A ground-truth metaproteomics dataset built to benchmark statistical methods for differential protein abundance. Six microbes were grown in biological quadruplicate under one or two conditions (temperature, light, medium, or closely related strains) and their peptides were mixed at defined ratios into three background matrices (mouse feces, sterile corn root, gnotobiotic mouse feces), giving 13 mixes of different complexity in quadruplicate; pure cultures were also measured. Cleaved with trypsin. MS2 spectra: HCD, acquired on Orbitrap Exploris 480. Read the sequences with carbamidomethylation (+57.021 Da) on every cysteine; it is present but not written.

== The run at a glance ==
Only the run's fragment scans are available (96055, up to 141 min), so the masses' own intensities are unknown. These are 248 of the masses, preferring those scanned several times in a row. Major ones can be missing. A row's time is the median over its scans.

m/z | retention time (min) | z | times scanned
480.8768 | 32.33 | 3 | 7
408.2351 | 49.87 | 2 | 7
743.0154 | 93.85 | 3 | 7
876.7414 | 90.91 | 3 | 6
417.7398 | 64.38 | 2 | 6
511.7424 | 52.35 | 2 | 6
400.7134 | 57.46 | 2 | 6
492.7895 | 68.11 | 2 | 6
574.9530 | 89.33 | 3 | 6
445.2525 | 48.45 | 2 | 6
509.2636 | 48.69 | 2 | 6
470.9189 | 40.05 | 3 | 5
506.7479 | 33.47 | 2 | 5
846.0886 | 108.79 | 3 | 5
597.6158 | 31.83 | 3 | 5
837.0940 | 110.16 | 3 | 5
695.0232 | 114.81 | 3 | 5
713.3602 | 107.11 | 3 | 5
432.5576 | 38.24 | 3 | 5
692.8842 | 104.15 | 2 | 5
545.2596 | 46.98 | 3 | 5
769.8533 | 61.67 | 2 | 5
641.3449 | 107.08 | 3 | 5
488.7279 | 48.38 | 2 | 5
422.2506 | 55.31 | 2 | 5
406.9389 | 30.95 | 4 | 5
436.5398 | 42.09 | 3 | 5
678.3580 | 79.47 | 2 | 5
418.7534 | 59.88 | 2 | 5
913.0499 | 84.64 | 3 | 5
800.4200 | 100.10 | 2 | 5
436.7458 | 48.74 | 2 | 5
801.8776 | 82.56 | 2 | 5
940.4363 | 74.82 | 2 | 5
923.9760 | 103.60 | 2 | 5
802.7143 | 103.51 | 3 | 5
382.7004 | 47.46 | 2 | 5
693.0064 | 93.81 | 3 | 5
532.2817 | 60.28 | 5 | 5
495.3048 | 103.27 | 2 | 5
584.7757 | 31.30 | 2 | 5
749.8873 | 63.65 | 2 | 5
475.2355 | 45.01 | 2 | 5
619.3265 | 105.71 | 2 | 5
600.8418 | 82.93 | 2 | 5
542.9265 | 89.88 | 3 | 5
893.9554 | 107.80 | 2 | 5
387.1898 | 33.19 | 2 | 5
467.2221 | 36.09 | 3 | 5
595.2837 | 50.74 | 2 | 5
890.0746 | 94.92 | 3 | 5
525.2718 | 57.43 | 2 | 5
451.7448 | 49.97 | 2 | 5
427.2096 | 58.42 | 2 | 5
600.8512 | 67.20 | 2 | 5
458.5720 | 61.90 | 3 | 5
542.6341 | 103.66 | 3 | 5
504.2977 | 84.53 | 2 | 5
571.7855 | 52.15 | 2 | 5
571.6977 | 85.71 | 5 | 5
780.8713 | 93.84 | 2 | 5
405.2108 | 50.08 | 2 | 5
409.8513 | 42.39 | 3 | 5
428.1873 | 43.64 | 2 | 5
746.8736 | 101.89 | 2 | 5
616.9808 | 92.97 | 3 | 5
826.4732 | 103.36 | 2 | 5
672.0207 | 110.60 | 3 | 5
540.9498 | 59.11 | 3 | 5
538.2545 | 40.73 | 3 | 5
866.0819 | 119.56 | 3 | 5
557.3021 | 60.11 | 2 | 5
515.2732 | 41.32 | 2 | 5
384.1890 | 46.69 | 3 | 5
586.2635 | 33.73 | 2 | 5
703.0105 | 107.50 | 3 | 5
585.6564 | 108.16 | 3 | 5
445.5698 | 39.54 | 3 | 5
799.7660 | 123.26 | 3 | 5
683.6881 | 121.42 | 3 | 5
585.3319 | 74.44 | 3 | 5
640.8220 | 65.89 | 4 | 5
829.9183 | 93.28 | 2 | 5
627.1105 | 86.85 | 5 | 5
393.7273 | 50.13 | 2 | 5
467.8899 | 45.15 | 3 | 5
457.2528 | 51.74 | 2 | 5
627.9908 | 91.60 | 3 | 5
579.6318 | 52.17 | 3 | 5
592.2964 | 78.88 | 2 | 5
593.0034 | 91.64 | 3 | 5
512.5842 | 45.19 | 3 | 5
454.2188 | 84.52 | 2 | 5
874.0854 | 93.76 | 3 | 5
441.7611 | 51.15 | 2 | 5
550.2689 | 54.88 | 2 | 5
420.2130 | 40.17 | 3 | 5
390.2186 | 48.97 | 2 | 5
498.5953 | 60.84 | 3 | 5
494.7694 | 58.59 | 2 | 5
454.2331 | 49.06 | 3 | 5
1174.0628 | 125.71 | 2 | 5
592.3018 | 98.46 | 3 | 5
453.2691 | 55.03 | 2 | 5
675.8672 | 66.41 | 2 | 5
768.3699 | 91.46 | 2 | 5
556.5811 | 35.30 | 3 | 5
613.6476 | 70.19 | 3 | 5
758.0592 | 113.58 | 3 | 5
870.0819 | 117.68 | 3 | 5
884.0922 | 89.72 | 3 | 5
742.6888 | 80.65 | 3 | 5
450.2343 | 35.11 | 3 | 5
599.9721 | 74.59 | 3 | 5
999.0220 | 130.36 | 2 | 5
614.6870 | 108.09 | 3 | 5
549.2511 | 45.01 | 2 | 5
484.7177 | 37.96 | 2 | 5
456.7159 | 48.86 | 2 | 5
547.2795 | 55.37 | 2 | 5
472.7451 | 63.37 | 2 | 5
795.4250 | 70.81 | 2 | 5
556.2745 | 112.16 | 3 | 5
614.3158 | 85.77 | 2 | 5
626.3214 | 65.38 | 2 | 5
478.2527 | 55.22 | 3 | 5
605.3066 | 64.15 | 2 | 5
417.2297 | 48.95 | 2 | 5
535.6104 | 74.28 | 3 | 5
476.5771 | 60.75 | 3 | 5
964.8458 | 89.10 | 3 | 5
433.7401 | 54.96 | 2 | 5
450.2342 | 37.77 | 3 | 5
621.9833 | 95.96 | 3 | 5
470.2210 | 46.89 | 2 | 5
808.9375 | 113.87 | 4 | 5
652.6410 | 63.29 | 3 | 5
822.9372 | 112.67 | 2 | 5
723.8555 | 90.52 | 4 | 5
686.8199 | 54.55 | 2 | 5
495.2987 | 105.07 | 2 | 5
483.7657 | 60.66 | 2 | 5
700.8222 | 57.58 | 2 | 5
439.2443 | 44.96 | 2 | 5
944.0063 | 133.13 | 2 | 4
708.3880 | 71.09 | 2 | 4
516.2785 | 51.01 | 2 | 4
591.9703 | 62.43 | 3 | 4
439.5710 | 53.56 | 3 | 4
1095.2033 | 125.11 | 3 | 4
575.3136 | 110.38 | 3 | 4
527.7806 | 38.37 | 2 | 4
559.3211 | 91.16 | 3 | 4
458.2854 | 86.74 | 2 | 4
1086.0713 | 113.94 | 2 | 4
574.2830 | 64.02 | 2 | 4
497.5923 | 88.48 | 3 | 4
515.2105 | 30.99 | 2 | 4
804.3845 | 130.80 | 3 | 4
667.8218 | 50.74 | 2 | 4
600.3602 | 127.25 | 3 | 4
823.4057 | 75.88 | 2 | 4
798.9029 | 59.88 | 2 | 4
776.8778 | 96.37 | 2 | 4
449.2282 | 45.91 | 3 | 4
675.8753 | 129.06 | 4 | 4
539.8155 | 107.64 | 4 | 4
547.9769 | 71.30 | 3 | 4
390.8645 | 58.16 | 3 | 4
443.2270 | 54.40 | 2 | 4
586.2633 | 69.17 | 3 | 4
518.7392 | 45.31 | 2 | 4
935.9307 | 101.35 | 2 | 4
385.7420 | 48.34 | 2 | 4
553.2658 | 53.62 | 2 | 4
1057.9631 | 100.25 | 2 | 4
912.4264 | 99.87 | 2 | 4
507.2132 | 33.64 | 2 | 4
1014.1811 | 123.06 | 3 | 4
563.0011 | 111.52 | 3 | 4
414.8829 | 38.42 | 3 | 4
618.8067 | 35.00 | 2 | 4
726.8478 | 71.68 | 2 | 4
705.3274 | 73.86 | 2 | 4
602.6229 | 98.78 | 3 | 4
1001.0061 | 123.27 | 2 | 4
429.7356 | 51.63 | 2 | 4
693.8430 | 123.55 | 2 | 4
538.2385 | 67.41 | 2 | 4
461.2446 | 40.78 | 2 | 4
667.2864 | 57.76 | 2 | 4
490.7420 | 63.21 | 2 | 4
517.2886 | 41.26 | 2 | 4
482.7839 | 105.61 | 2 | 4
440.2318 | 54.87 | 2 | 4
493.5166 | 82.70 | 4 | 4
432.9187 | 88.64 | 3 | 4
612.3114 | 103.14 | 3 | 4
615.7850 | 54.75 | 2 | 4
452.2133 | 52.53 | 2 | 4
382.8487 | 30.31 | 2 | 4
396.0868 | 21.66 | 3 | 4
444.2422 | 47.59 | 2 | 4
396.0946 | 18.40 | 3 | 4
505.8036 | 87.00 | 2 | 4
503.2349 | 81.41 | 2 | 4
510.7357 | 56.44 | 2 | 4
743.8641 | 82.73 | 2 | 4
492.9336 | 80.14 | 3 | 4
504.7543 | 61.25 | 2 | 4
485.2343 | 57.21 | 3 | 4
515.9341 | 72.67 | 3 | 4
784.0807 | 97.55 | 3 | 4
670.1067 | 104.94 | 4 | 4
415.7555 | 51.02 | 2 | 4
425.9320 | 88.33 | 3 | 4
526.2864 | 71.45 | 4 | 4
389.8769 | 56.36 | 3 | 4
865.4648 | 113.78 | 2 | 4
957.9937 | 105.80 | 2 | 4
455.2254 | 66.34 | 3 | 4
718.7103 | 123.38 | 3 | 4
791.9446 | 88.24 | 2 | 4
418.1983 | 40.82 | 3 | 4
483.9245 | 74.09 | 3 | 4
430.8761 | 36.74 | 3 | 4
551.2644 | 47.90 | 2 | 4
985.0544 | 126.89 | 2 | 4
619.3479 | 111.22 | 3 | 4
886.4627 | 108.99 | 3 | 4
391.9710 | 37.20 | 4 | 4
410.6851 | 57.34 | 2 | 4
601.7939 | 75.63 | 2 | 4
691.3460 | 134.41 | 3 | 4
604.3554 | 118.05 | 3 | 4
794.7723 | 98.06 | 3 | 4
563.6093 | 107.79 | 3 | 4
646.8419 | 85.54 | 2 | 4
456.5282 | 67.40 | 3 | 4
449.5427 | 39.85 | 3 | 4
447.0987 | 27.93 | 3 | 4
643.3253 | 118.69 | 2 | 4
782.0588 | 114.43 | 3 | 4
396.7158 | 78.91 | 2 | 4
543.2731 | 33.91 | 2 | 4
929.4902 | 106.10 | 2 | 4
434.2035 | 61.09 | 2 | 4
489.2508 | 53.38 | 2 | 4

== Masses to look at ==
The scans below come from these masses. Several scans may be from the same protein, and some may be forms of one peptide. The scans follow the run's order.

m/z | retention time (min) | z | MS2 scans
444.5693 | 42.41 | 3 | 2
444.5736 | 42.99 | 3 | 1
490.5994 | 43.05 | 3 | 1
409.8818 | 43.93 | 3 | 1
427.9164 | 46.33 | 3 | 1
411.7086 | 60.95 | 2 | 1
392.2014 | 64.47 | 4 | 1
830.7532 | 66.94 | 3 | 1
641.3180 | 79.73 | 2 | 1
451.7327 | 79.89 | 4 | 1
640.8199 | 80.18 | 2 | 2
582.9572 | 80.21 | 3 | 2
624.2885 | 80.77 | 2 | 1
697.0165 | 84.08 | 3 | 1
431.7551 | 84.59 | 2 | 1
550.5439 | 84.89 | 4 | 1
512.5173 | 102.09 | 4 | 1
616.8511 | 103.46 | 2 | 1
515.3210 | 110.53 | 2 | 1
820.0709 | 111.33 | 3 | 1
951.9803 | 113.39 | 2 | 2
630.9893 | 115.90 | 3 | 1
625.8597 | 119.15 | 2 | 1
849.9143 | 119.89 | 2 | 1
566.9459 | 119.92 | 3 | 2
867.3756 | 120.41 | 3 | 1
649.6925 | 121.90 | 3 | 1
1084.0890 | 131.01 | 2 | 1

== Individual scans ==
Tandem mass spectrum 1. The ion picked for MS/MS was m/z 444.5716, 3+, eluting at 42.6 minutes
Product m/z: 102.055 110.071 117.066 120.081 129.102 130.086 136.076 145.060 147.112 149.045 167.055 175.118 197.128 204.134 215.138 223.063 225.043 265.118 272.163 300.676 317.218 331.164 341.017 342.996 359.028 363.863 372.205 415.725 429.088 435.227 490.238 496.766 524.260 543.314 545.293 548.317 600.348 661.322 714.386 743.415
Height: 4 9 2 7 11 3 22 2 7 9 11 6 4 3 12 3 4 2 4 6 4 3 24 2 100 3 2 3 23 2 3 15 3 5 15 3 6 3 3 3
First choice: EIPPGTHPQVTR
Estimated confidence: 0.90
Protein: Myoinositol catabolism protein (iolB, Q1MJ73, Rhizobium johnstonii)
Fragment assignments: 175.12: y1; 600.35: y5; 300.68: y5++; 496.77: y9++; 545.29: y10++; 363.86: y10+++; 102.06: a1; 215.14: a2; 490.24: PPGTH internal; 110.07: Imm-H

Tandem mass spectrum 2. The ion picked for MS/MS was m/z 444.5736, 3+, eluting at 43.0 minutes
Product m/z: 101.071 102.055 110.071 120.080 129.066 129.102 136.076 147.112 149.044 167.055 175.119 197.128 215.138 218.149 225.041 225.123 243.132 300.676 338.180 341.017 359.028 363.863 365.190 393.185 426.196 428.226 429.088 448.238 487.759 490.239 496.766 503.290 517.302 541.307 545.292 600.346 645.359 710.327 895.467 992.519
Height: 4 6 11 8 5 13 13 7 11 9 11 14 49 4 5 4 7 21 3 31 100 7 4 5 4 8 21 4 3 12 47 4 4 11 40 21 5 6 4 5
Same precursor as scan 1 and at about the same time. Recurring here: that scan's y1, y5, y5++, y9++, y10++ and y10+++.
First choice: EIPPGTHPQVTR
Estimated confidence: 0.99
Protein: Myoinositol catabolism protein (iolB, Q1MJ73, Rhizobium johnstonii)
Fragment assignments: 175.12: y1; 503.29: y4; 600.35: y5; 300.68: y5++; 895.47: y8; 448.24: y8++; 992.52: y9; 496.77: y9++; 545.29: y10++; 363.86: y10+++; 243.13: b2; 487.76: y9-H2O++; 225.12: b2-H2O; 102.06: a1; 215.14: a2; 393.19: PGTH internal; 490.24: PPGTH internal; 101.07: Imm-Q; 110.07: Imm-H

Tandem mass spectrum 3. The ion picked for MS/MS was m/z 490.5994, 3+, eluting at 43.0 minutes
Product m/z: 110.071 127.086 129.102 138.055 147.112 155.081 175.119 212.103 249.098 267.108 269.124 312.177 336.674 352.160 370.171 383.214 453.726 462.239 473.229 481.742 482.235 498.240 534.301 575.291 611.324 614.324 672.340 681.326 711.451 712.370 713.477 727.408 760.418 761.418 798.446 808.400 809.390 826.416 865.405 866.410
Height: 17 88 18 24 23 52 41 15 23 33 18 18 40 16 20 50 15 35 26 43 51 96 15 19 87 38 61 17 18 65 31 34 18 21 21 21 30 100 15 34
First choice: LRADTGIAPGQNTR
Estimated confidence: 0.90
Protein: ATP-binding component of ABC transporter (RL1827, Q1MI88, Rhizobium johnstonii)
Fragment assignments: 175.12: y1; 575.29: y5; 672.34: y6; 336.67: y6++; 614.32: b6; 727.41: b7; 798.45: b8; 127.09: b2-NH3++

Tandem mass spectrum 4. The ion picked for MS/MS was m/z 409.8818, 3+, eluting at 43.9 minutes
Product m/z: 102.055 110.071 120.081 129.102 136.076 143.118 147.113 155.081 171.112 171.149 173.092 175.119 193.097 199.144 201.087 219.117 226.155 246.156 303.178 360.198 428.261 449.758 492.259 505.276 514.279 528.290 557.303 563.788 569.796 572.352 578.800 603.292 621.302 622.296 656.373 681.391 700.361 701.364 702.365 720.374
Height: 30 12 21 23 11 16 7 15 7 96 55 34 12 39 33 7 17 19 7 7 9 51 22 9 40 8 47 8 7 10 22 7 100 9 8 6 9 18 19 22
First choice: AEEPERLVER
Estimated confidence: 0.90
Protein: Chaperone protein (RL2565, Q1MG70, Rhizobium johnstonii)
Fragment assignments: 175.12: y1; 449.76: y7++; 514.28: y8++; 578.80: y9++; 201.09: b2; 505.28: y8-H2O++; 569.80: y9-H2O++; 173.09: a2; 102.06: Imm-E

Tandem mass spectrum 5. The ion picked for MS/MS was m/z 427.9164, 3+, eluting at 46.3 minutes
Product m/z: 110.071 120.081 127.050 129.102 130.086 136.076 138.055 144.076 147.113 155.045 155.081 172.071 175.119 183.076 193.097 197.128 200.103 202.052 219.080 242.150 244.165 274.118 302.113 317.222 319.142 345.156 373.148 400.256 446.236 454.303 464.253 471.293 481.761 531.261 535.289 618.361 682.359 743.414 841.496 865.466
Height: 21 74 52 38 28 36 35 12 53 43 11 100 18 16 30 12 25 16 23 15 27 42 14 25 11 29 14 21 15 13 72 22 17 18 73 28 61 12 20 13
First choice: AQIQMQKPLPK
Estimated confidence: 0.95
Protein: Chaperone protein (RL2565, Q1MG70, Rhizobium johnstonii)
Fragment assignments: 147.11: y1; 244.17: y2; 454.30: y4; 841.50: y7; 200.10: b2; 129.10: y1-H2O; 130.09: y1-NH3; 183.08: b2-NH3
Likely also present: GNFAM(+15.99)GIK (2+), giving 172.07: b2; 319.14: b3; 464.25: y4; 535.29: y5; 682.36: y6

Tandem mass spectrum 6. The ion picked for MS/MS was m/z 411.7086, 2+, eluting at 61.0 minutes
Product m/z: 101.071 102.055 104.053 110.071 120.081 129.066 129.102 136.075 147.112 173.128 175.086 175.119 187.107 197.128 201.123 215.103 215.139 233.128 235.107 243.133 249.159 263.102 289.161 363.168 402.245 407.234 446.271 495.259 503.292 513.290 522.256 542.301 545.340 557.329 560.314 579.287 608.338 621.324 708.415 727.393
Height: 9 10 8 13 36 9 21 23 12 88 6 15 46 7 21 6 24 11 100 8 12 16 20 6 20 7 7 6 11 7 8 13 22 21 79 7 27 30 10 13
First choice: DFGTLGGR
Estimated confidence: 0.98
Protein: Myoinositol catabolism protein (iolB, Q1MJ73, Rhizobium johnstonii)
Fragment assignments: 175.12: y1; 289.16: y3; 402.25: y4; 503.29: y5; 560.31: y6; 263.10: b2; 542.30: y6-H2O; 235.11: a2; 120.08: Imm-F

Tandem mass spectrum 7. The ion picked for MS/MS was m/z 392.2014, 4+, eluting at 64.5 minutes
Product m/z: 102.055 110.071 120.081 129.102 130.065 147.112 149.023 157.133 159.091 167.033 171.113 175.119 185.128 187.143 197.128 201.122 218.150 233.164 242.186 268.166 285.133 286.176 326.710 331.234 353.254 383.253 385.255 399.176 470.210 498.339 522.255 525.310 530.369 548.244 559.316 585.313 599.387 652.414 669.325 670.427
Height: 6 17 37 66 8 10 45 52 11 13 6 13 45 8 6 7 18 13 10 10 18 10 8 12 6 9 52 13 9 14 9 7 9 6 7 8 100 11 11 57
First choice: FHNAAEHEWLLKA
Estimated confidence: 0.90
Protein: Myoinositol catabolism protein (iolB, Q1MJ73, Rhizobium johnstonii)
Fragment assignments: 218.15: y2; 331.23: y3; 285.13: b2; 399.18: b3; 470.21: b4; 201.12: y2-NH3; 102.06: Imm-E; 110.07: Imm-H; 120.08: Imm-F; 159.09: Imm-W

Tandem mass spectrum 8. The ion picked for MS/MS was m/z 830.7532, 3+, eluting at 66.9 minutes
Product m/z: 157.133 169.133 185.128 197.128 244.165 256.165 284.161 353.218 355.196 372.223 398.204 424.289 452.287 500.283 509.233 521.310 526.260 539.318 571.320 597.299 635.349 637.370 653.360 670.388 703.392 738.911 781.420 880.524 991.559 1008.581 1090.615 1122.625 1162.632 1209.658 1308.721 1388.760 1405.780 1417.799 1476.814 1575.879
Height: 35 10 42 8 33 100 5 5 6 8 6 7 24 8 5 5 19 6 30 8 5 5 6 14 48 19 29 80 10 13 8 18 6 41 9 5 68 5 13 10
First choice: unidentified

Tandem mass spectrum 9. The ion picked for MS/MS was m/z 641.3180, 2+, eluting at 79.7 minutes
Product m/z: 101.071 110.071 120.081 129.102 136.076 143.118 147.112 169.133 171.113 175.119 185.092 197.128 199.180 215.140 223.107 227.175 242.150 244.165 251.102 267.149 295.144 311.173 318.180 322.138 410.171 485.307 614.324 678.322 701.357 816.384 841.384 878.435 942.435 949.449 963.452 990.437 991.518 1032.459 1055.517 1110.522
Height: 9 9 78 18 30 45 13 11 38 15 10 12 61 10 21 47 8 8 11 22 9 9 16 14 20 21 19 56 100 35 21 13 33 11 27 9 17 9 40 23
First choice: AVFFDPETQAR isolated at M+1
Estimated confidence: 0.99
Protein: ATP-binding component of ABC transporter (RL1827, Q1MI88, Rhizobium johnstonii)
Fragment assignments: 175.12: y1; 701.36: y6; 816.38: y7; 963.45: y8; 1110.52: y9; 171.11: b2; 318.18: b3; 143.12: a2; 410.17: FFD internal; 101.07: Imm-Q; 120.08: Imm-F

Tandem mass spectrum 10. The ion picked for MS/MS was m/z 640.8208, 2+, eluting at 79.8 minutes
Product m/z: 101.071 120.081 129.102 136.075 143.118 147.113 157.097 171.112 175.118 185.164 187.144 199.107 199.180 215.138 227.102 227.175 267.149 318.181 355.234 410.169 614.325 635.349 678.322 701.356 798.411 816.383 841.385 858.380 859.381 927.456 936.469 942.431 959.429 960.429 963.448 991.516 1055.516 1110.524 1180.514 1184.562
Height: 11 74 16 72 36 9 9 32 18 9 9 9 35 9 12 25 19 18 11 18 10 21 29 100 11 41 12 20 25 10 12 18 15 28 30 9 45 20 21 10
First choice: AVFFDPETQAR
Estimated confidence: 0.99
Protein: ATP-binding component of ABC transporter (RL1827, Q1MI88, Rhizobium johnstonii)
Fragment assignments: 175.12: y1; 701.36: y6; 816.38: y7; 963.45: y8; 1110.52: y9; 171.11: b2; 318.18: b3; 143.12: a2; 410.17: FFD internal; 101.07: Imm-Q; 120.08: Imm-F

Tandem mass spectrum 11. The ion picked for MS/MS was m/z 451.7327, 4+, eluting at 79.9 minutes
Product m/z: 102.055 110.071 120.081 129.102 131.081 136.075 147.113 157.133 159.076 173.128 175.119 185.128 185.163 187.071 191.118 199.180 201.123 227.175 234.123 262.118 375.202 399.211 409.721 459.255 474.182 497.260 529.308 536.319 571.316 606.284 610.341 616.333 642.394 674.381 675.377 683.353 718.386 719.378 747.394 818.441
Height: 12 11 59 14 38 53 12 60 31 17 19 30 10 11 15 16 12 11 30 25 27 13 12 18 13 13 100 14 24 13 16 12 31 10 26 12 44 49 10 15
First choice: SAEDAVNSLVAHINHAR
Estimated confidence: 0.99
Protein: Transcriptional regulator (pRL120005, Q1M598, Rhizobium johnstonii)
Fragment assignments: 175.12: y1; 497.26: y4; 610.34: y5; 747.39: y6; 818.44: y7; 409.72: y7++; 459.26: y8++; 616.33: y11++; 159.08: b2; 474.18: b5; 131.08: a2; 102.06: Imm-E; 110.07: Imm-H

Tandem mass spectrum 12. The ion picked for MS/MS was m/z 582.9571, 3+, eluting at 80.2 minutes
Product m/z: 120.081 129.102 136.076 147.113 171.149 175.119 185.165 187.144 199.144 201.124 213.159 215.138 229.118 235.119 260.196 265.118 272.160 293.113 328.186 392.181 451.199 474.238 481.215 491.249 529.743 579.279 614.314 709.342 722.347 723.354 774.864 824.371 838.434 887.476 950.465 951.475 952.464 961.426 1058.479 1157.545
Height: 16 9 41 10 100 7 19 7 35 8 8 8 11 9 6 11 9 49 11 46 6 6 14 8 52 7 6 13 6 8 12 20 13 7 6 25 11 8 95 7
First choice: VVYEVVPHDGGWAYR
Estimated confidence: 0.99
Protein: DUF2188 domain-containing protein (RL3437, Q1MDQ2, Rhizobium johnstonii)
Fragment assignments: 175.12: y1; 709.34: y6; 824.37: y7; 961.43: y8; 481.22: y8++; 1058.48: y9; 529.74: y9++; 1157.55: y10; 579.28: y10++; 774.86: y13++; 199.14: b2; 491.25: b4; 171.15: a2; 201.12: EV-CO internal; 229.12: EV internal; 235.12: PH internal; 265.12: YE-CO internal; 293.11: YE internal; 328.19: EVV internal; 392.18: VYE internal; 136.08: Imm-Y

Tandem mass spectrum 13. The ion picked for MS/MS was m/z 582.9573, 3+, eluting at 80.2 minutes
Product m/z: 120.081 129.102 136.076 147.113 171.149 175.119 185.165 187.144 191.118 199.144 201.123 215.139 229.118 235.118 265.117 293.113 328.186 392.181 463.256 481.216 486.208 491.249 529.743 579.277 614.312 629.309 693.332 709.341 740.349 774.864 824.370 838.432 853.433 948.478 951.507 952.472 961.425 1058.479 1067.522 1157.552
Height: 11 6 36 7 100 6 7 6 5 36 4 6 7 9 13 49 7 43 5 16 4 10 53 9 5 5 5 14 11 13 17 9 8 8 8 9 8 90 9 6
Same precursor as scan 12 and at about the same time. Shared peaks include that scan's y7, y8, y8++, y9, y9++, y10, y10++ and y13++.
First choice: VVYEVVPHDGGWAYR
Estimated confidence: 0.99
Protein: DUF2188 domain-containing protein (RL3437, Q1MDQ2, Rhizobium johnstonii)
Fragment assignments: 175.12: y1; 709.34: y6; 824.37: y7; 961.43: y8; 481.22: y8++; 1058.48: y9; 529.74: y9++; 1157.55: y10; 579.28: y10++; 693.33: y12++; 774.86: y13++; 199.14: b2; 491.25: b4; 171.15: a2; 463.26: a4; 201.12: EV-CO internal; 229.12: EV internal; 235.12: PH internal; 265.12: YE-CO internal; 293.11: YE internal; 328.19: EVV internal; 392.18: VYE internal; 136.08: Imm-Y

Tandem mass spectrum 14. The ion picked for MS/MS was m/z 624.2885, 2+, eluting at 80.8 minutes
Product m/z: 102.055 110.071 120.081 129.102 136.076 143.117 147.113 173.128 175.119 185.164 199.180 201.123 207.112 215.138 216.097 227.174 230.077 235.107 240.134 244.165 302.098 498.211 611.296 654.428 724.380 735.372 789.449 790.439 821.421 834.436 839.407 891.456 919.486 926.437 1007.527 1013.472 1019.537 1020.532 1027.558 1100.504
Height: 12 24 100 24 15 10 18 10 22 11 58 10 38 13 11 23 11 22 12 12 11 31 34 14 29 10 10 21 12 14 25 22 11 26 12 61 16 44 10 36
First choice: FSSSDLICYR
Estimated confidence: 0.99
Protein: Chaperone protein (RL2565, Q1MG70, Rhizobium johnstonii)
Fragment assignments: 175.12: y1; 498.21: y3; 611.30: y4; 724.38: y5; 839.41: y6; 926.44: y7; 1013.47: y8; 1100.50: y9; 235.11: b2; 207.11: a2; 199.18: LI-CO internal; 227.17: LI internal; 120.08: Imm-F; 136.08: Imm-Y

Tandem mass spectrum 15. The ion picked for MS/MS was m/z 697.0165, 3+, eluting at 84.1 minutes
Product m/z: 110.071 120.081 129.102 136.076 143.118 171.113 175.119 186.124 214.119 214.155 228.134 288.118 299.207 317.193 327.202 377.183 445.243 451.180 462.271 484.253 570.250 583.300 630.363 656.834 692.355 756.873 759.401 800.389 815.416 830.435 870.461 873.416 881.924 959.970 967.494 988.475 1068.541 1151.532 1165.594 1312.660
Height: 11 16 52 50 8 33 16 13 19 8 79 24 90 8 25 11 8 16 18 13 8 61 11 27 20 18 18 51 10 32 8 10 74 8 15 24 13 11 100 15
First choice: LGGVYSEAFPTHAEALEAAR
Estimated confidence: 0.99
Protein: DUF2188 domain-containing protein (RL3437, Q1MDQ2, Rhizobium johnstonii)
Fragment assignments: 175.12: y1; 317.19: y3; 759.40: y7; 830.44: y8; 967.49: y9; 484.25: y9++; 1068.54: y10; 1165.59: y11; 583.30: y11++; 1312.66: y12; 656.83: y12++; 692.36: y13++; 756.87: y14++; 800.39: y15++; 881.92: y16++; 959.97: y18++; 988.48: y19++; 171.11: b2; 228.13: b3; 327.20: b4; 873.42: y16-NH3++; 143.12: a2; 299.21: a4; 214.12: GGV internal; 288.12: SEA internal; 377.18: GGVY internal; 451.18: YSEA internal; 110.07: Imm-H; 120.08: Imm-F; 136.08: Imm-Y

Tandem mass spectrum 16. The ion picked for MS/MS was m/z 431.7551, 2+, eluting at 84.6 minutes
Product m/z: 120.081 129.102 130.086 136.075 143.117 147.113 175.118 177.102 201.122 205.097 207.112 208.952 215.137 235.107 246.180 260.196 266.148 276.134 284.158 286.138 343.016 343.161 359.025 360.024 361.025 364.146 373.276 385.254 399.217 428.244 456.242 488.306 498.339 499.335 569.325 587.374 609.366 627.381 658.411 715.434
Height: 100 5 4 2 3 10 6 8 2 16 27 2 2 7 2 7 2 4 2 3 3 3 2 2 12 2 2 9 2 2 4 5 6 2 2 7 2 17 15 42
First choice: FGAVDILK
Estimated confidence: 0.99
Protein: ATP-binding component of ABC transporter (RL1827, Q1MI88, Rhizobium johnstonii)
Fragment assignments: 147.11: y1; 260.20: y2; 373.28: y3; 488.31: y4; 587.37: y5; 658.41: y6; 715.43: y7; 205.10: b2; 276.13: b3; 129.10: y1-H2O; 130.09: y1-NH3; 177.10: a2; 286.14: AVD internal; 343.16: GAVD internal; 120.08: Imm-F

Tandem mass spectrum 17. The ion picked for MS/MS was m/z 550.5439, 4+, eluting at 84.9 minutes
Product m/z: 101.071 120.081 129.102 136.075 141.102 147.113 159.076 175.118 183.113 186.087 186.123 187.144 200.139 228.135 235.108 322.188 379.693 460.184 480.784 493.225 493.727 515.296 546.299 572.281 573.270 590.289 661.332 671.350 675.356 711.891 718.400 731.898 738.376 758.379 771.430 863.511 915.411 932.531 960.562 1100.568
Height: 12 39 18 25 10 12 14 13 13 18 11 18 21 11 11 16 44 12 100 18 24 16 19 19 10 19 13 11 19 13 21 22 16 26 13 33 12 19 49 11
First choice: QVIFGIRPEALTDPDGADRK isolated at M+1
Estimated confidence: 0.90
Protein: ATP-binding component of ABC transporter (RL1827, Q1MI88, Rhizobium johnstonii)
Fragment assignments: 147.11: y1; 546.30: y5; 661.33: y6; 758.38: y7; 379.69: y7++; 228.14: b2; 129.10: y1-H2O; 711.89: b13-H2O++; 101.07: a1; 200.14: a2; 120.08: Imm-F

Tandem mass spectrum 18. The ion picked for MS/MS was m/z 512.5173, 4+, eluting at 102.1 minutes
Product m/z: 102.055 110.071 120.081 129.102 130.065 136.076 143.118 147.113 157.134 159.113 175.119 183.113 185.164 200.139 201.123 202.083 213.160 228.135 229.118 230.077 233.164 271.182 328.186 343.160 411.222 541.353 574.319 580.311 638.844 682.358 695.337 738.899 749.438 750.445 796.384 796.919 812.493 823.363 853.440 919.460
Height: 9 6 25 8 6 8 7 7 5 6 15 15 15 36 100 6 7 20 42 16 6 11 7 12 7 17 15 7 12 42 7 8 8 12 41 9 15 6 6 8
First choice: DLLNDLSEGLSHPDPIRR
Estimated confidence: 0.90
Protein: Chaperone protein (RL2565, Q1MG70, Rhizobium johnstonii)
Fragment assignments: 175.12: y1; 541.35: y4; 271.18: y4++; 574.32: y10++; 638.84: y11++; 682.36: y12++; 738.90: y13++; 853.44: y15++; 229.12: b2; 201.12: a2; 200.14: LN-CO internal; 202.08: ND-CO internal; 228.14: LN internal; 230.08: ND internal; 343.16: LND internal; 102.06: Imm-E; 110.07: Imm-H

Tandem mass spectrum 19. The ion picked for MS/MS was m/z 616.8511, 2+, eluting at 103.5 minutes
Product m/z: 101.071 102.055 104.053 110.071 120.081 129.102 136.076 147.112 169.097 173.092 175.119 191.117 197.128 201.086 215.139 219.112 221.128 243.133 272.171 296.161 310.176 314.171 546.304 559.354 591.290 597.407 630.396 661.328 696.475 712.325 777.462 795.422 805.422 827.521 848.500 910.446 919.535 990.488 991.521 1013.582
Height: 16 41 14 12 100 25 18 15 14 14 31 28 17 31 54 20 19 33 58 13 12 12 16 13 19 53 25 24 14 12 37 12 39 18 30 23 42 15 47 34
First choice: EAIAAFAVTLAR
Estimated confidence: 0.99
Protein: Chaperone protein (RL2565, Q1MG70, Rhizobium johnstonii)
Fragment assignments: 175.12: y1; 559.35: y5; 630.40: y6; 777.46: y7; 848.50: y8; 919.54: y9; 201.09: b2; 314.17: b3; 296.16: b3-H2O; 102.06: a1; 173.09: a2; 120.08: Imm-F

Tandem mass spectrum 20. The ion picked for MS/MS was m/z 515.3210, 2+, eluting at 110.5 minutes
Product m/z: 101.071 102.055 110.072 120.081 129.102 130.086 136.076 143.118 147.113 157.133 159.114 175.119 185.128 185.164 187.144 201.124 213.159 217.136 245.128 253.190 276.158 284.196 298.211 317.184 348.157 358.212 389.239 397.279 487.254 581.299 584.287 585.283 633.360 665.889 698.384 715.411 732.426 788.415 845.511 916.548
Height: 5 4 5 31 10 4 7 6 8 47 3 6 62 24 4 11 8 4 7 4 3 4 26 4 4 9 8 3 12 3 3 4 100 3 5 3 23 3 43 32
First choice: IALVPFLEK
Estimated confidence: 0.99
Protein: UPF0056 inner membrane protein (RL2877, Q1MFA7, Rhizobium johnstonii)
Fragment assignments: 147.11: y1; 276.16: y2; 389.24: y3; 633.36: y5; 317.18: y5++; 732.43: y6; 845.51: y7; 916.55: y8; 185.13: b2; 298.21: b3; 397.28: b4; 129.10: y1-H2O; 130.09: y1-NH3; 715.41: y6-NH3; 157.13: a2; 185.16: LV-CO internal; 213.16: LV internal; 245.13: PF internal; 284.20: ALV internal; 358.21: PFL internal; 487.25: PFLE internal; 102.06: Imm-E; 120.08: Imm-F

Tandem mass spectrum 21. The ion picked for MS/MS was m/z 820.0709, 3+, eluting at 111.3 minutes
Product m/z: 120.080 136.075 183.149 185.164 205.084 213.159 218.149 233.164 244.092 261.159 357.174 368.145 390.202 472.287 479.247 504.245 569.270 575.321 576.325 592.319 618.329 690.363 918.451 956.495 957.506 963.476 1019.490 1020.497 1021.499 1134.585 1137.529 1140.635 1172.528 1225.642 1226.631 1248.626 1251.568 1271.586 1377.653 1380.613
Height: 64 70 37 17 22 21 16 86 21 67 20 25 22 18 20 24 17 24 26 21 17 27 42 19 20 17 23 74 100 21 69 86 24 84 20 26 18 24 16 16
First choice: LVAAEWQAQGEEINPMSMPVTR isolated at M+1
Estimated confidence: 0.60
Protein: Chaperone protein (RL2565, Q1MG70, Rhizobium johnstonii), if the peptide is right
Fragment assignments: 472.29: y4; 690.36: y6; 918.45: y8; 213.16: b2; 185.16: a2

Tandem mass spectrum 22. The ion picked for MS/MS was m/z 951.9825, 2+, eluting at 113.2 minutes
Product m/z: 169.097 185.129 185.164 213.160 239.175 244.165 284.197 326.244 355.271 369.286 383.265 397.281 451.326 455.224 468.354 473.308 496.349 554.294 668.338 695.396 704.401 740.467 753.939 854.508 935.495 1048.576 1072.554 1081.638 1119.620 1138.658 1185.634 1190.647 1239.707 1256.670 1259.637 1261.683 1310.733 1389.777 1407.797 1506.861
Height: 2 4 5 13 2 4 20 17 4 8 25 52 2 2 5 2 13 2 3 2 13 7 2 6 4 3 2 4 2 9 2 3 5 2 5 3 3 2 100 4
First choice: SLDEAMALEDGDVTLVPK
Estimated confidence: 0.30
Competing matches: SLDEAMAIEDGDVTLVPK (0.30)
These differ only by I and L, which have the same mass.
Protein: Myoinositol catabolism protein (iolB, Q1MJ73, Rhizobium johnstonii), if the peptide is right
Fragment assignments for the first candidate: 244.17: y2; 1072.55: y10; 1185.63: y11; 1256.67: y12
Likely also present: IVIAVPATGGAVNPAVLAAAK (2+), giving 213.16: b2; 326.24: b3; 397.28: b4; 473.31: y5; 496.35: b5; 740.47: y8; 854.51: y9; 1081.64: y12; 1138.66: y13; 1239.71: y14; 1407.80: y16; 1506.86: y17

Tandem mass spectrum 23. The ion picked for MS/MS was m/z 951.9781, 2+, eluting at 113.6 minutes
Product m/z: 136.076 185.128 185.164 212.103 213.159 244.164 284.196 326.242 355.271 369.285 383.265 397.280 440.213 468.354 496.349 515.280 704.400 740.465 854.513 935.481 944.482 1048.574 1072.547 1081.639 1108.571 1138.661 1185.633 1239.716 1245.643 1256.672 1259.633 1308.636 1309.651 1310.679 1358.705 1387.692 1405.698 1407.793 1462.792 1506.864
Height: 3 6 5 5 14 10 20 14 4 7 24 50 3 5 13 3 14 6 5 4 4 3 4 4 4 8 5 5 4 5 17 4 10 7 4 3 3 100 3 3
First choice: SLDEAMALEDGDVTLVPK
Estimated confidence: 0.45
Competing matches: SLDEAMAIEDGDVTLVPK (0.45)
These differ only by I and L, which have the same mass.
Protein: Myoinositol catabolism protein (iolB, Q1MJ73, Rhizobium johnstonii)
Fragment assignments for the first candidate: 244.16: y2; 1072.55: y10; 1185.63: y11; 1256.67: y12; 1387.69: y13
Likely also present: IVIAVPATGGAVNPAVLAAAK (2+), giving 213.16: b2; 326.24: b3; 397.28: b4; 496.35: b5; 740.47: y8; 1407.79: y16; 1506.86: y17

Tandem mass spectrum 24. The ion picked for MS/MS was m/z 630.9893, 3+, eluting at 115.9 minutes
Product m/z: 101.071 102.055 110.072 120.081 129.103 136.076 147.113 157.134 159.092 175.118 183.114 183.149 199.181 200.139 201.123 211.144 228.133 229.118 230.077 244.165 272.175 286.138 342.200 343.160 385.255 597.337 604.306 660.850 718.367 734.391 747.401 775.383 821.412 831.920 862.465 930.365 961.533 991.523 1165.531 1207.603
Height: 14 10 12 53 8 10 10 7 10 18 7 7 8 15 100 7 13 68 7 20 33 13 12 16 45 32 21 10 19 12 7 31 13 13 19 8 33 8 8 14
Against scan 18, this peptide measures about 156.09 Da lighter. Shared peaks include scan 18's b2 and y1. Shifted by that mass, divided by the ion's charge: that scan's y4 to 385.26 (y3 here), y12++ to 604.31 (y11++ here), y13++ to 660.85 (y12++ here), y15++ to 775.38 (y14++ here).
First choice: DLLNDLSEGLSHPDPIR
Estimated confidence: 0.99
Protein: Chaperone protein (RL2565, Q1MG70, Rhizobium johnstonii)
Fragment assignments: 175.12: y1; 385.26: y3; 597.34: y5; 734.39: y6; 821.41: y7; 991.52: y9; 1207.60: y11; 604.31: y11++; 660.85: y12++; 718.37: y13++; 775.38: y14++; 831.92: y15++; 229.12: b2; 342.20: b3; 201.12: a2; 183.15: PI-CO internal; 200.14: LN-CO internal; 211.14: PI internal; 228.13: LN internal; 230.08: ND internal; 343.16: LND internal; 102.06: Imm-E; 110.07: Imm-H

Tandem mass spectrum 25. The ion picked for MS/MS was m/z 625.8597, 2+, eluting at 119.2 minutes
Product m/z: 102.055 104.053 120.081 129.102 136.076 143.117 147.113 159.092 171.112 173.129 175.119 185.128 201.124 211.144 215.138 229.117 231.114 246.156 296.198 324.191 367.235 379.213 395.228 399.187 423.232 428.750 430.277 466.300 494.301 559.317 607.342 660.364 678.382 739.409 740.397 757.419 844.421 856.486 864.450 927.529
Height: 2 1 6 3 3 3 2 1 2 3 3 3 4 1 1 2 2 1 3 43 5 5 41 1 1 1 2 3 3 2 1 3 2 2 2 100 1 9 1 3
First choice: (-17.03)-QVLAVPTEALAR
Estimated confidence: 0.99
Protein: Chaperone protein (RL2565, Q1MG70, Rhizobium johnstonii)
Fragment assignments: 175.12: y1; 246.16: y2; 430.28: y4; 559.32: y5; 660.36: y6; 757.42: y7; 379.21: y7++; 856.49: y8; 428.75: y8++; 927.53: y9; 324.19: b3; 395.23: b4; 494.30: b5; 739.41: y7-H2O; 740.40: y7-NH3; 296.20: a3; 367.24: a4; 466.30: a5; 143.12: AV-CO internal; 171.11: AV internal; 185.13: LA internal; 399.19: PTEA internal; 102.06: Imm-E

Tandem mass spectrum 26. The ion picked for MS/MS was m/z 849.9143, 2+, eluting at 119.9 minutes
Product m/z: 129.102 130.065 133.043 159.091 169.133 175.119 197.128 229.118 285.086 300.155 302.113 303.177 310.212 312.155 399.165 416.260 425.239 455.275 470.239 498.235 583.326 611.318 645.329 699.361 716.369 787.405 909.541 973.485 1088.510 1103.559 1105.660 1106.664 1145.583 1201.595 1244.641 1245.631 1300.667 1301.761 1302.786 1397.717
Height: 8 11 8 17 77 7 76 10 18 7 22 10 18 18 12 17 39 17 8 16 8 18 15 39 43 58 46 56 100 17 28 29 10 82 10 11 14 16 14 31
First choice: WDPVIDWAANDLGAR
Estimated confidence: 0.99
Protein: Chaperone protein (RL2565, Q1MG70, Rhizobium johnstonii)
Fragment assignments: 175.12: y1; 303.18: y3; 416.26: y4; 645.33: y6; 716.37: y7; 787.41: y8; 973.49: y9; 1088.51: y10; 1201.60: y11; 1300.67: y12; 1397.72: y13; 699.36: y13++; 302.11: b2; 399.17: b3; 498.24: b4; 611.32: b5; 470.24: a4; 583.33: a5; 169.13: PV-CO internal; 197.13: PV internal; 229.12: ID internal; 310.21: PVI internal; 312.16: DPV internal; 425.24: DPVI internal; 159.09: Imm-W

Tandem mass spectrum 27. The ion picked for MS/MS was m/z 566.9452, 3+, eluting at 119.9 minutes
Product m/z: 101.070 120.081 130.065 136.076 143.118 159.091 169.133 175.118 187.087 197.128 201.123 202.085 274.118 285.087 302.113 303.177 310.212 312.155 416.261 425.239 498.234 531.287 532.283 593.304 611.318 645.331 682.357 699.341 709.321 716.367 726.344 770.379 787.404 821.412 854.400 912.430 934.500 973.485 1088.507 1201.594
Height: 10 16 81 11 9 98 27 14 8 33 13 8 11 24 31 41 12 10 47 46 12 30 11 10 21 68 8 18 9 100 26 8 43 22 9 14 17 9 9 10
The same neutral mass as scan 26, at another charge and at about the same time. Recurring here: that scan's y3, y4, y6, y7, y8, y9, y10 and y11.
First choice: WDPVIDWAANDLGAR
Estimated confidence: 0.99
Protein: Chaperone protein (RL2565, Q1MG70, Rhizobium johnstonii)
Fragment assignments: 175.12: y1; 303.18: y3; 416.26: y4; 531.29: y5; 645.33: y6; 716.37: y7; 787.40: y8; 973.49: y9; 1088.51: y10; 1201.59: y11; 302.11: b2; 498.23: b4; 611.32: b5; 726.34: b6; 912.43: b7; 699.34: y7-NH3; 770.38: y8-NH3; 593.30: b5-H2O; 274.12: a2; 169.13: PV-CO internal; 197.13: PV internal; 310.21: PVI internal; 312.16: DPV internal; 425.24: DPVI internal; 682.36: PVIDWA internal; 159.09: Imm-W

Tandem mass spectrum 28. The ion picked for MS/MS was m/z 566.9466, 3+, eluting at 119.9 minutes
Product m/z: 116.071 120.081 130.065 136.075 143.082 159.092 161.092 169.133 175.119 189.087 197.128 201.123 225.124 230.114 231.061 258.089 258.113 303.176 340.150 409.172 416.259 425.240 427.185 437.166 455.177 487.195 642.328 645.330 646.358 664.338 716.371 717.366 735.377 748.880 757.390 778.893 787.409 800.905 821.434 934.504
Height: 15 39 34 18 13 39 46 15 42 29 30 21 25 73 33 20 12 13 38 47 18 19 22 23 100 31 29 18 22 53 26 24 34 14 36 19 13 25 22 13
Same neutral mass as scan 26, in a different charge state and at about the same time. Recurring here: scan 26's y1, y3, y4, y6, y7 and y8.
First choice: WDPVIDWAANDLGAR
Estimated confidence: 0.90
Protein: Chaperone protein (RL2565, Q1MG70, Rhizobium johnstonii)
Fragment assignments: 175.12: y1; 303.18: y3; 416.26: y4; 645.33: y6; 716.37: y7; 787.41: y8; 642.33: y12-NH3++; 159.09: Imm-W

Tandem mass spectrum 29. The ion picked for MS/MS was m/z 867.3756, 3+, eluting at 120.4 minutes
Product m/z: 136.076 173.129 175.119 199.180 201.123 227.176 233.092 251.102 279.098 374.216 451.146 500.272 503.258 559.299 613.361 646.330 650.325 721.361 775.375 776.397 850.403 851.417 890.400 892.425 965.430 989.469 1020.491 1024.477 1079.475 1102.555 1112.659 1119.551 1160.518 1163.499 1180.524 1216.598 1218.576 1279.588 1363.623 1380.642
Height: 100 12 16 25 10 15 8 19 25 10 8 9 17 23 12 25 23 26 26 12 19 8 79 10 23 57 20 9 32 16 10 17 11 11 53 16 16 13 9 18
First choice: no confident match
Seems to contain ions of: ILDTGIYDEVVTVTNDEAFEQAR (3+), giving 175.12: y1; 227.18: b2; 374.22: y3; 500.27: b5; 503.26: y4; 650.33: y5; 721.36: y6; 850.40: y7; 965.43: y8; 1020.49: b9; 1079.48: y9; 1119.55: b10; 1180.52: y10; 1279.59: y11; 1380.64: y12

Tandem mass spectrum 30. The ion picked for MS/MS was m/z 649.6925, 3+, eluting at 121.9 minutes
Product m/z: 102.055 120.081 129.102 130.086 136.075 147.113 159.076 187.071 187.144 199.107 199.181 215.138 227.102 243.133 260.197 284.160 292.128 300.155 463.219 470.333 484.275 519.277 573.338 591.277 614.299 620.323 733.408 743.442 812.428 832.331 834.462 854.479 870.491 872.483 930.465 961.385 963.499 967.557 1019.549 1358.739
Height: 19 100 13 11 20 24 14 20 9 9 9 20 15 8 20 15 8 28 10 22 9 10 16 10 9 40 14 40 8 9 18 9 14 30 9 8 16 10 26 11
First choice: STLLNTIAGLETITSGDIK
Estimated confidence: 0.90
Protein: ATP-binding component of ABC transporter (RL1827, Q1MI88, Rhizobium johnstonii)
Fragment assignments: 147.11: y1; 260.20: y2; 519.28: y5; 620.32: y6; 733.41: y7; 834.46: y8; 963.50: y9; 129.10: y1-H2O; 130.09: y1-NH3; 284.16: b3-H2O; 102.06: Imm-E
Likely also present: DALYQPEIFEGLNALQK (3+), giving 187.07: b2; 300.16: b3; 463.22: b4; 573.34: y5; 591.28: b5; 743.44: y7; 872.48: y8; 1019.55: y9; 1358.74: y12

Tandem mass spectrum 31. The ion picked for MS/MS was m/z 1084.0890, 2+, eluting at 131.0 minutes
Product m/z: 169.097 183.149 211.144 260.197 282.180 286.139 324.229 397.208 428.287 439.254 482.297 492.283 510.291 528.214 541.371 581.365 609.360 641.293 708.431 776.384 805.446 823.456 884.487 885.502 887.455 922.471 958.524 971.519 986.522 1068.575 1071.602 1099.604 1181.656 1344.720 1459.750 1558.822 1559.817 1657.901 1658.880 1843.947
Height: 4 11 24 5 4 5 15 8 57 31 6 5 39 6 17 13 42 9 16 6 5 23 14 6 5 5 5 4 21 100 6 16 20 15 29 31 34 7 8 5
First choice: unassigned

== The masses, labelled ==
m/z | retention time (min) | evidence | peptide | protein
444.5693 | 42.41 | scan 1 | EIPPGTHPQVTR | iolB
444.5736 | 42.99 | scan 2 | EIPPGTHPQVTR | iolB
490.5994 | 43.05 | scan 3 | LRADTGIAPGQNTR | ATP-binding component of ABC transporter (Q1MI88)
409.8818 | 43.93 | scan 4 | AEEPERLVER | Chaperone protein (Q1MG70)
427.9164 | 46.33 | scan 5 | AQIQMQKPLPK | Chaperone protein (Q1MG70)
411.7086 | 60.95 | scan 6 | DFGTLGGR | iolB
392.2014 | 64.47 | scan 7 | FHNAAEHEWLLKA | iolB
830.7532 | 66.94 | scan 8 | no label | -
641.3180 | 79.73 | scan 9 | AVFFDPETQAR isolated at M+1 | ATP-binding component of ABC transporter (Q1MI88)
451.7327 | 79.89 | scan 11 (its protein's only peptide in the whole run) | SAEDAVNSLVAHINHAR | Transcriptional regulator (Q1M598) (rests on one peptide)
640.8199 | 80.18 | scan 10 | AVFFDPETQAR | ATP-binding component of ABC transporter (Q1MI88)
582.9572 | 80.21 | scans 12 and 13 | VVYEVVPHDGGWAYR | DUF2188 domain-containing protein (Q1MDQ2)
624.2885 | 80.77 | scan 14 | FSSSDLICYR | Chaperone protein (Q1MG70)
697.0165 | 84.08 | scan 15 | LGGVYSEAFPTHAEALEAAR | DUF2188 domain-containing protein (Q1MDQ2)
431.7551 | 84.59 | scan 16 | FGAVDILK | ATP-binding component of ABC transporter (Q1MI88)
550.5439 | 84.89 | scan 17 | QVIFGIRPEALTDPDGADRK isolated at M+1 | ATP-binding component of ABC transporter (Q1MI88)
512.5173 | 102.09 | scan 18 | DLLNDLSEGLSHPDPIRR | Chaperone protein (Q1MG70)
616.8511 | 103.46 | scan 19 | EAIAAFAVTLAR | Chaperone protein (Q1MG70)
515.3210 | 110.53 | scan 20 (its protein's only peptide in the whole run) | IALVPFLEK | UPF0056 inner membrane protein (Q1MFA7) (rests on one peptide)
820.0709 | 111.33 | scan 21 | LVAAEWQAQGEEINPMSMPVTR isolated at M+1 (uncertain) | Chaperone protein (Q1MG70), if the peptide is right
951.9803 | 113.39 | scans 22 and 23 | SLDEAMALEDGDVTLVPK (I or L uncertain) | iolB
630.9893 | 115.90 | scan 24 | DLLNDLSEGLSHPDPIR | Chaperone protein (Q1MG70)
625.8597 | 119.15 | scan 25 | (-17.03)-QVLAVPTEALAR | Chaperone protein (Q1MG70)
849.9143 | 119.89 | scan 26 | WDPVIDWAANDLGAR | Chaperone protein (Q1MG70)
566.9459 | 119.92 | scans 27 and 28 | WDPVIDWAANDLGAR | Chaperone protein (Q1MG70)
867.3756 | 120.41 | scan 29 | no label | -
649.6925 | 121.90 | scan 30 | STLLNTIAGLETITSGDIK | ATP-binding component of ABC transporter (Q1MI88)
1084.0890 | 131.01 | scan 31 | no label | -

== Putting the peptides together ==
- Scans 1, 2, 6, 7 and 23: 4 peptides of Myoinositol catabolism protein (iolB, Q1MJ73, Rhizobium johnstonii). These scans cover residues 67-74, 118-129, 208-225 and 253-265 of its 265 residues. Scan 22 may belong here too.
- Scans 3, 9, 10, 16, 17 and 30: 5 peptides of ATP-binding component of ABC transporter (RL1827, Q1MI88, Rhizobium johnstonii). These scans cover residues 13-20, 43-61, 283-302, 338-351 and 359-369 of its 371 residues.
- Scans 4, 5, 14, 18, 19, 24, 25, 26, 27 and 28: 8 peptides of Chaperone protein (RL2565, Q1MG70, Rhizobium johnstonii). These scans cover residues 3-31, 61-72, 117-136, 141-155 and 170-181 of its 261 residues. Scan 21 may belong here too.
- Scans 12, 13 and 15: 2 peptides of DUF2188 domain-containing protein (RL3437, Q1MDQ2, Rhizobium johnstonii). These scans cover residues 4-38 of its 95 residues.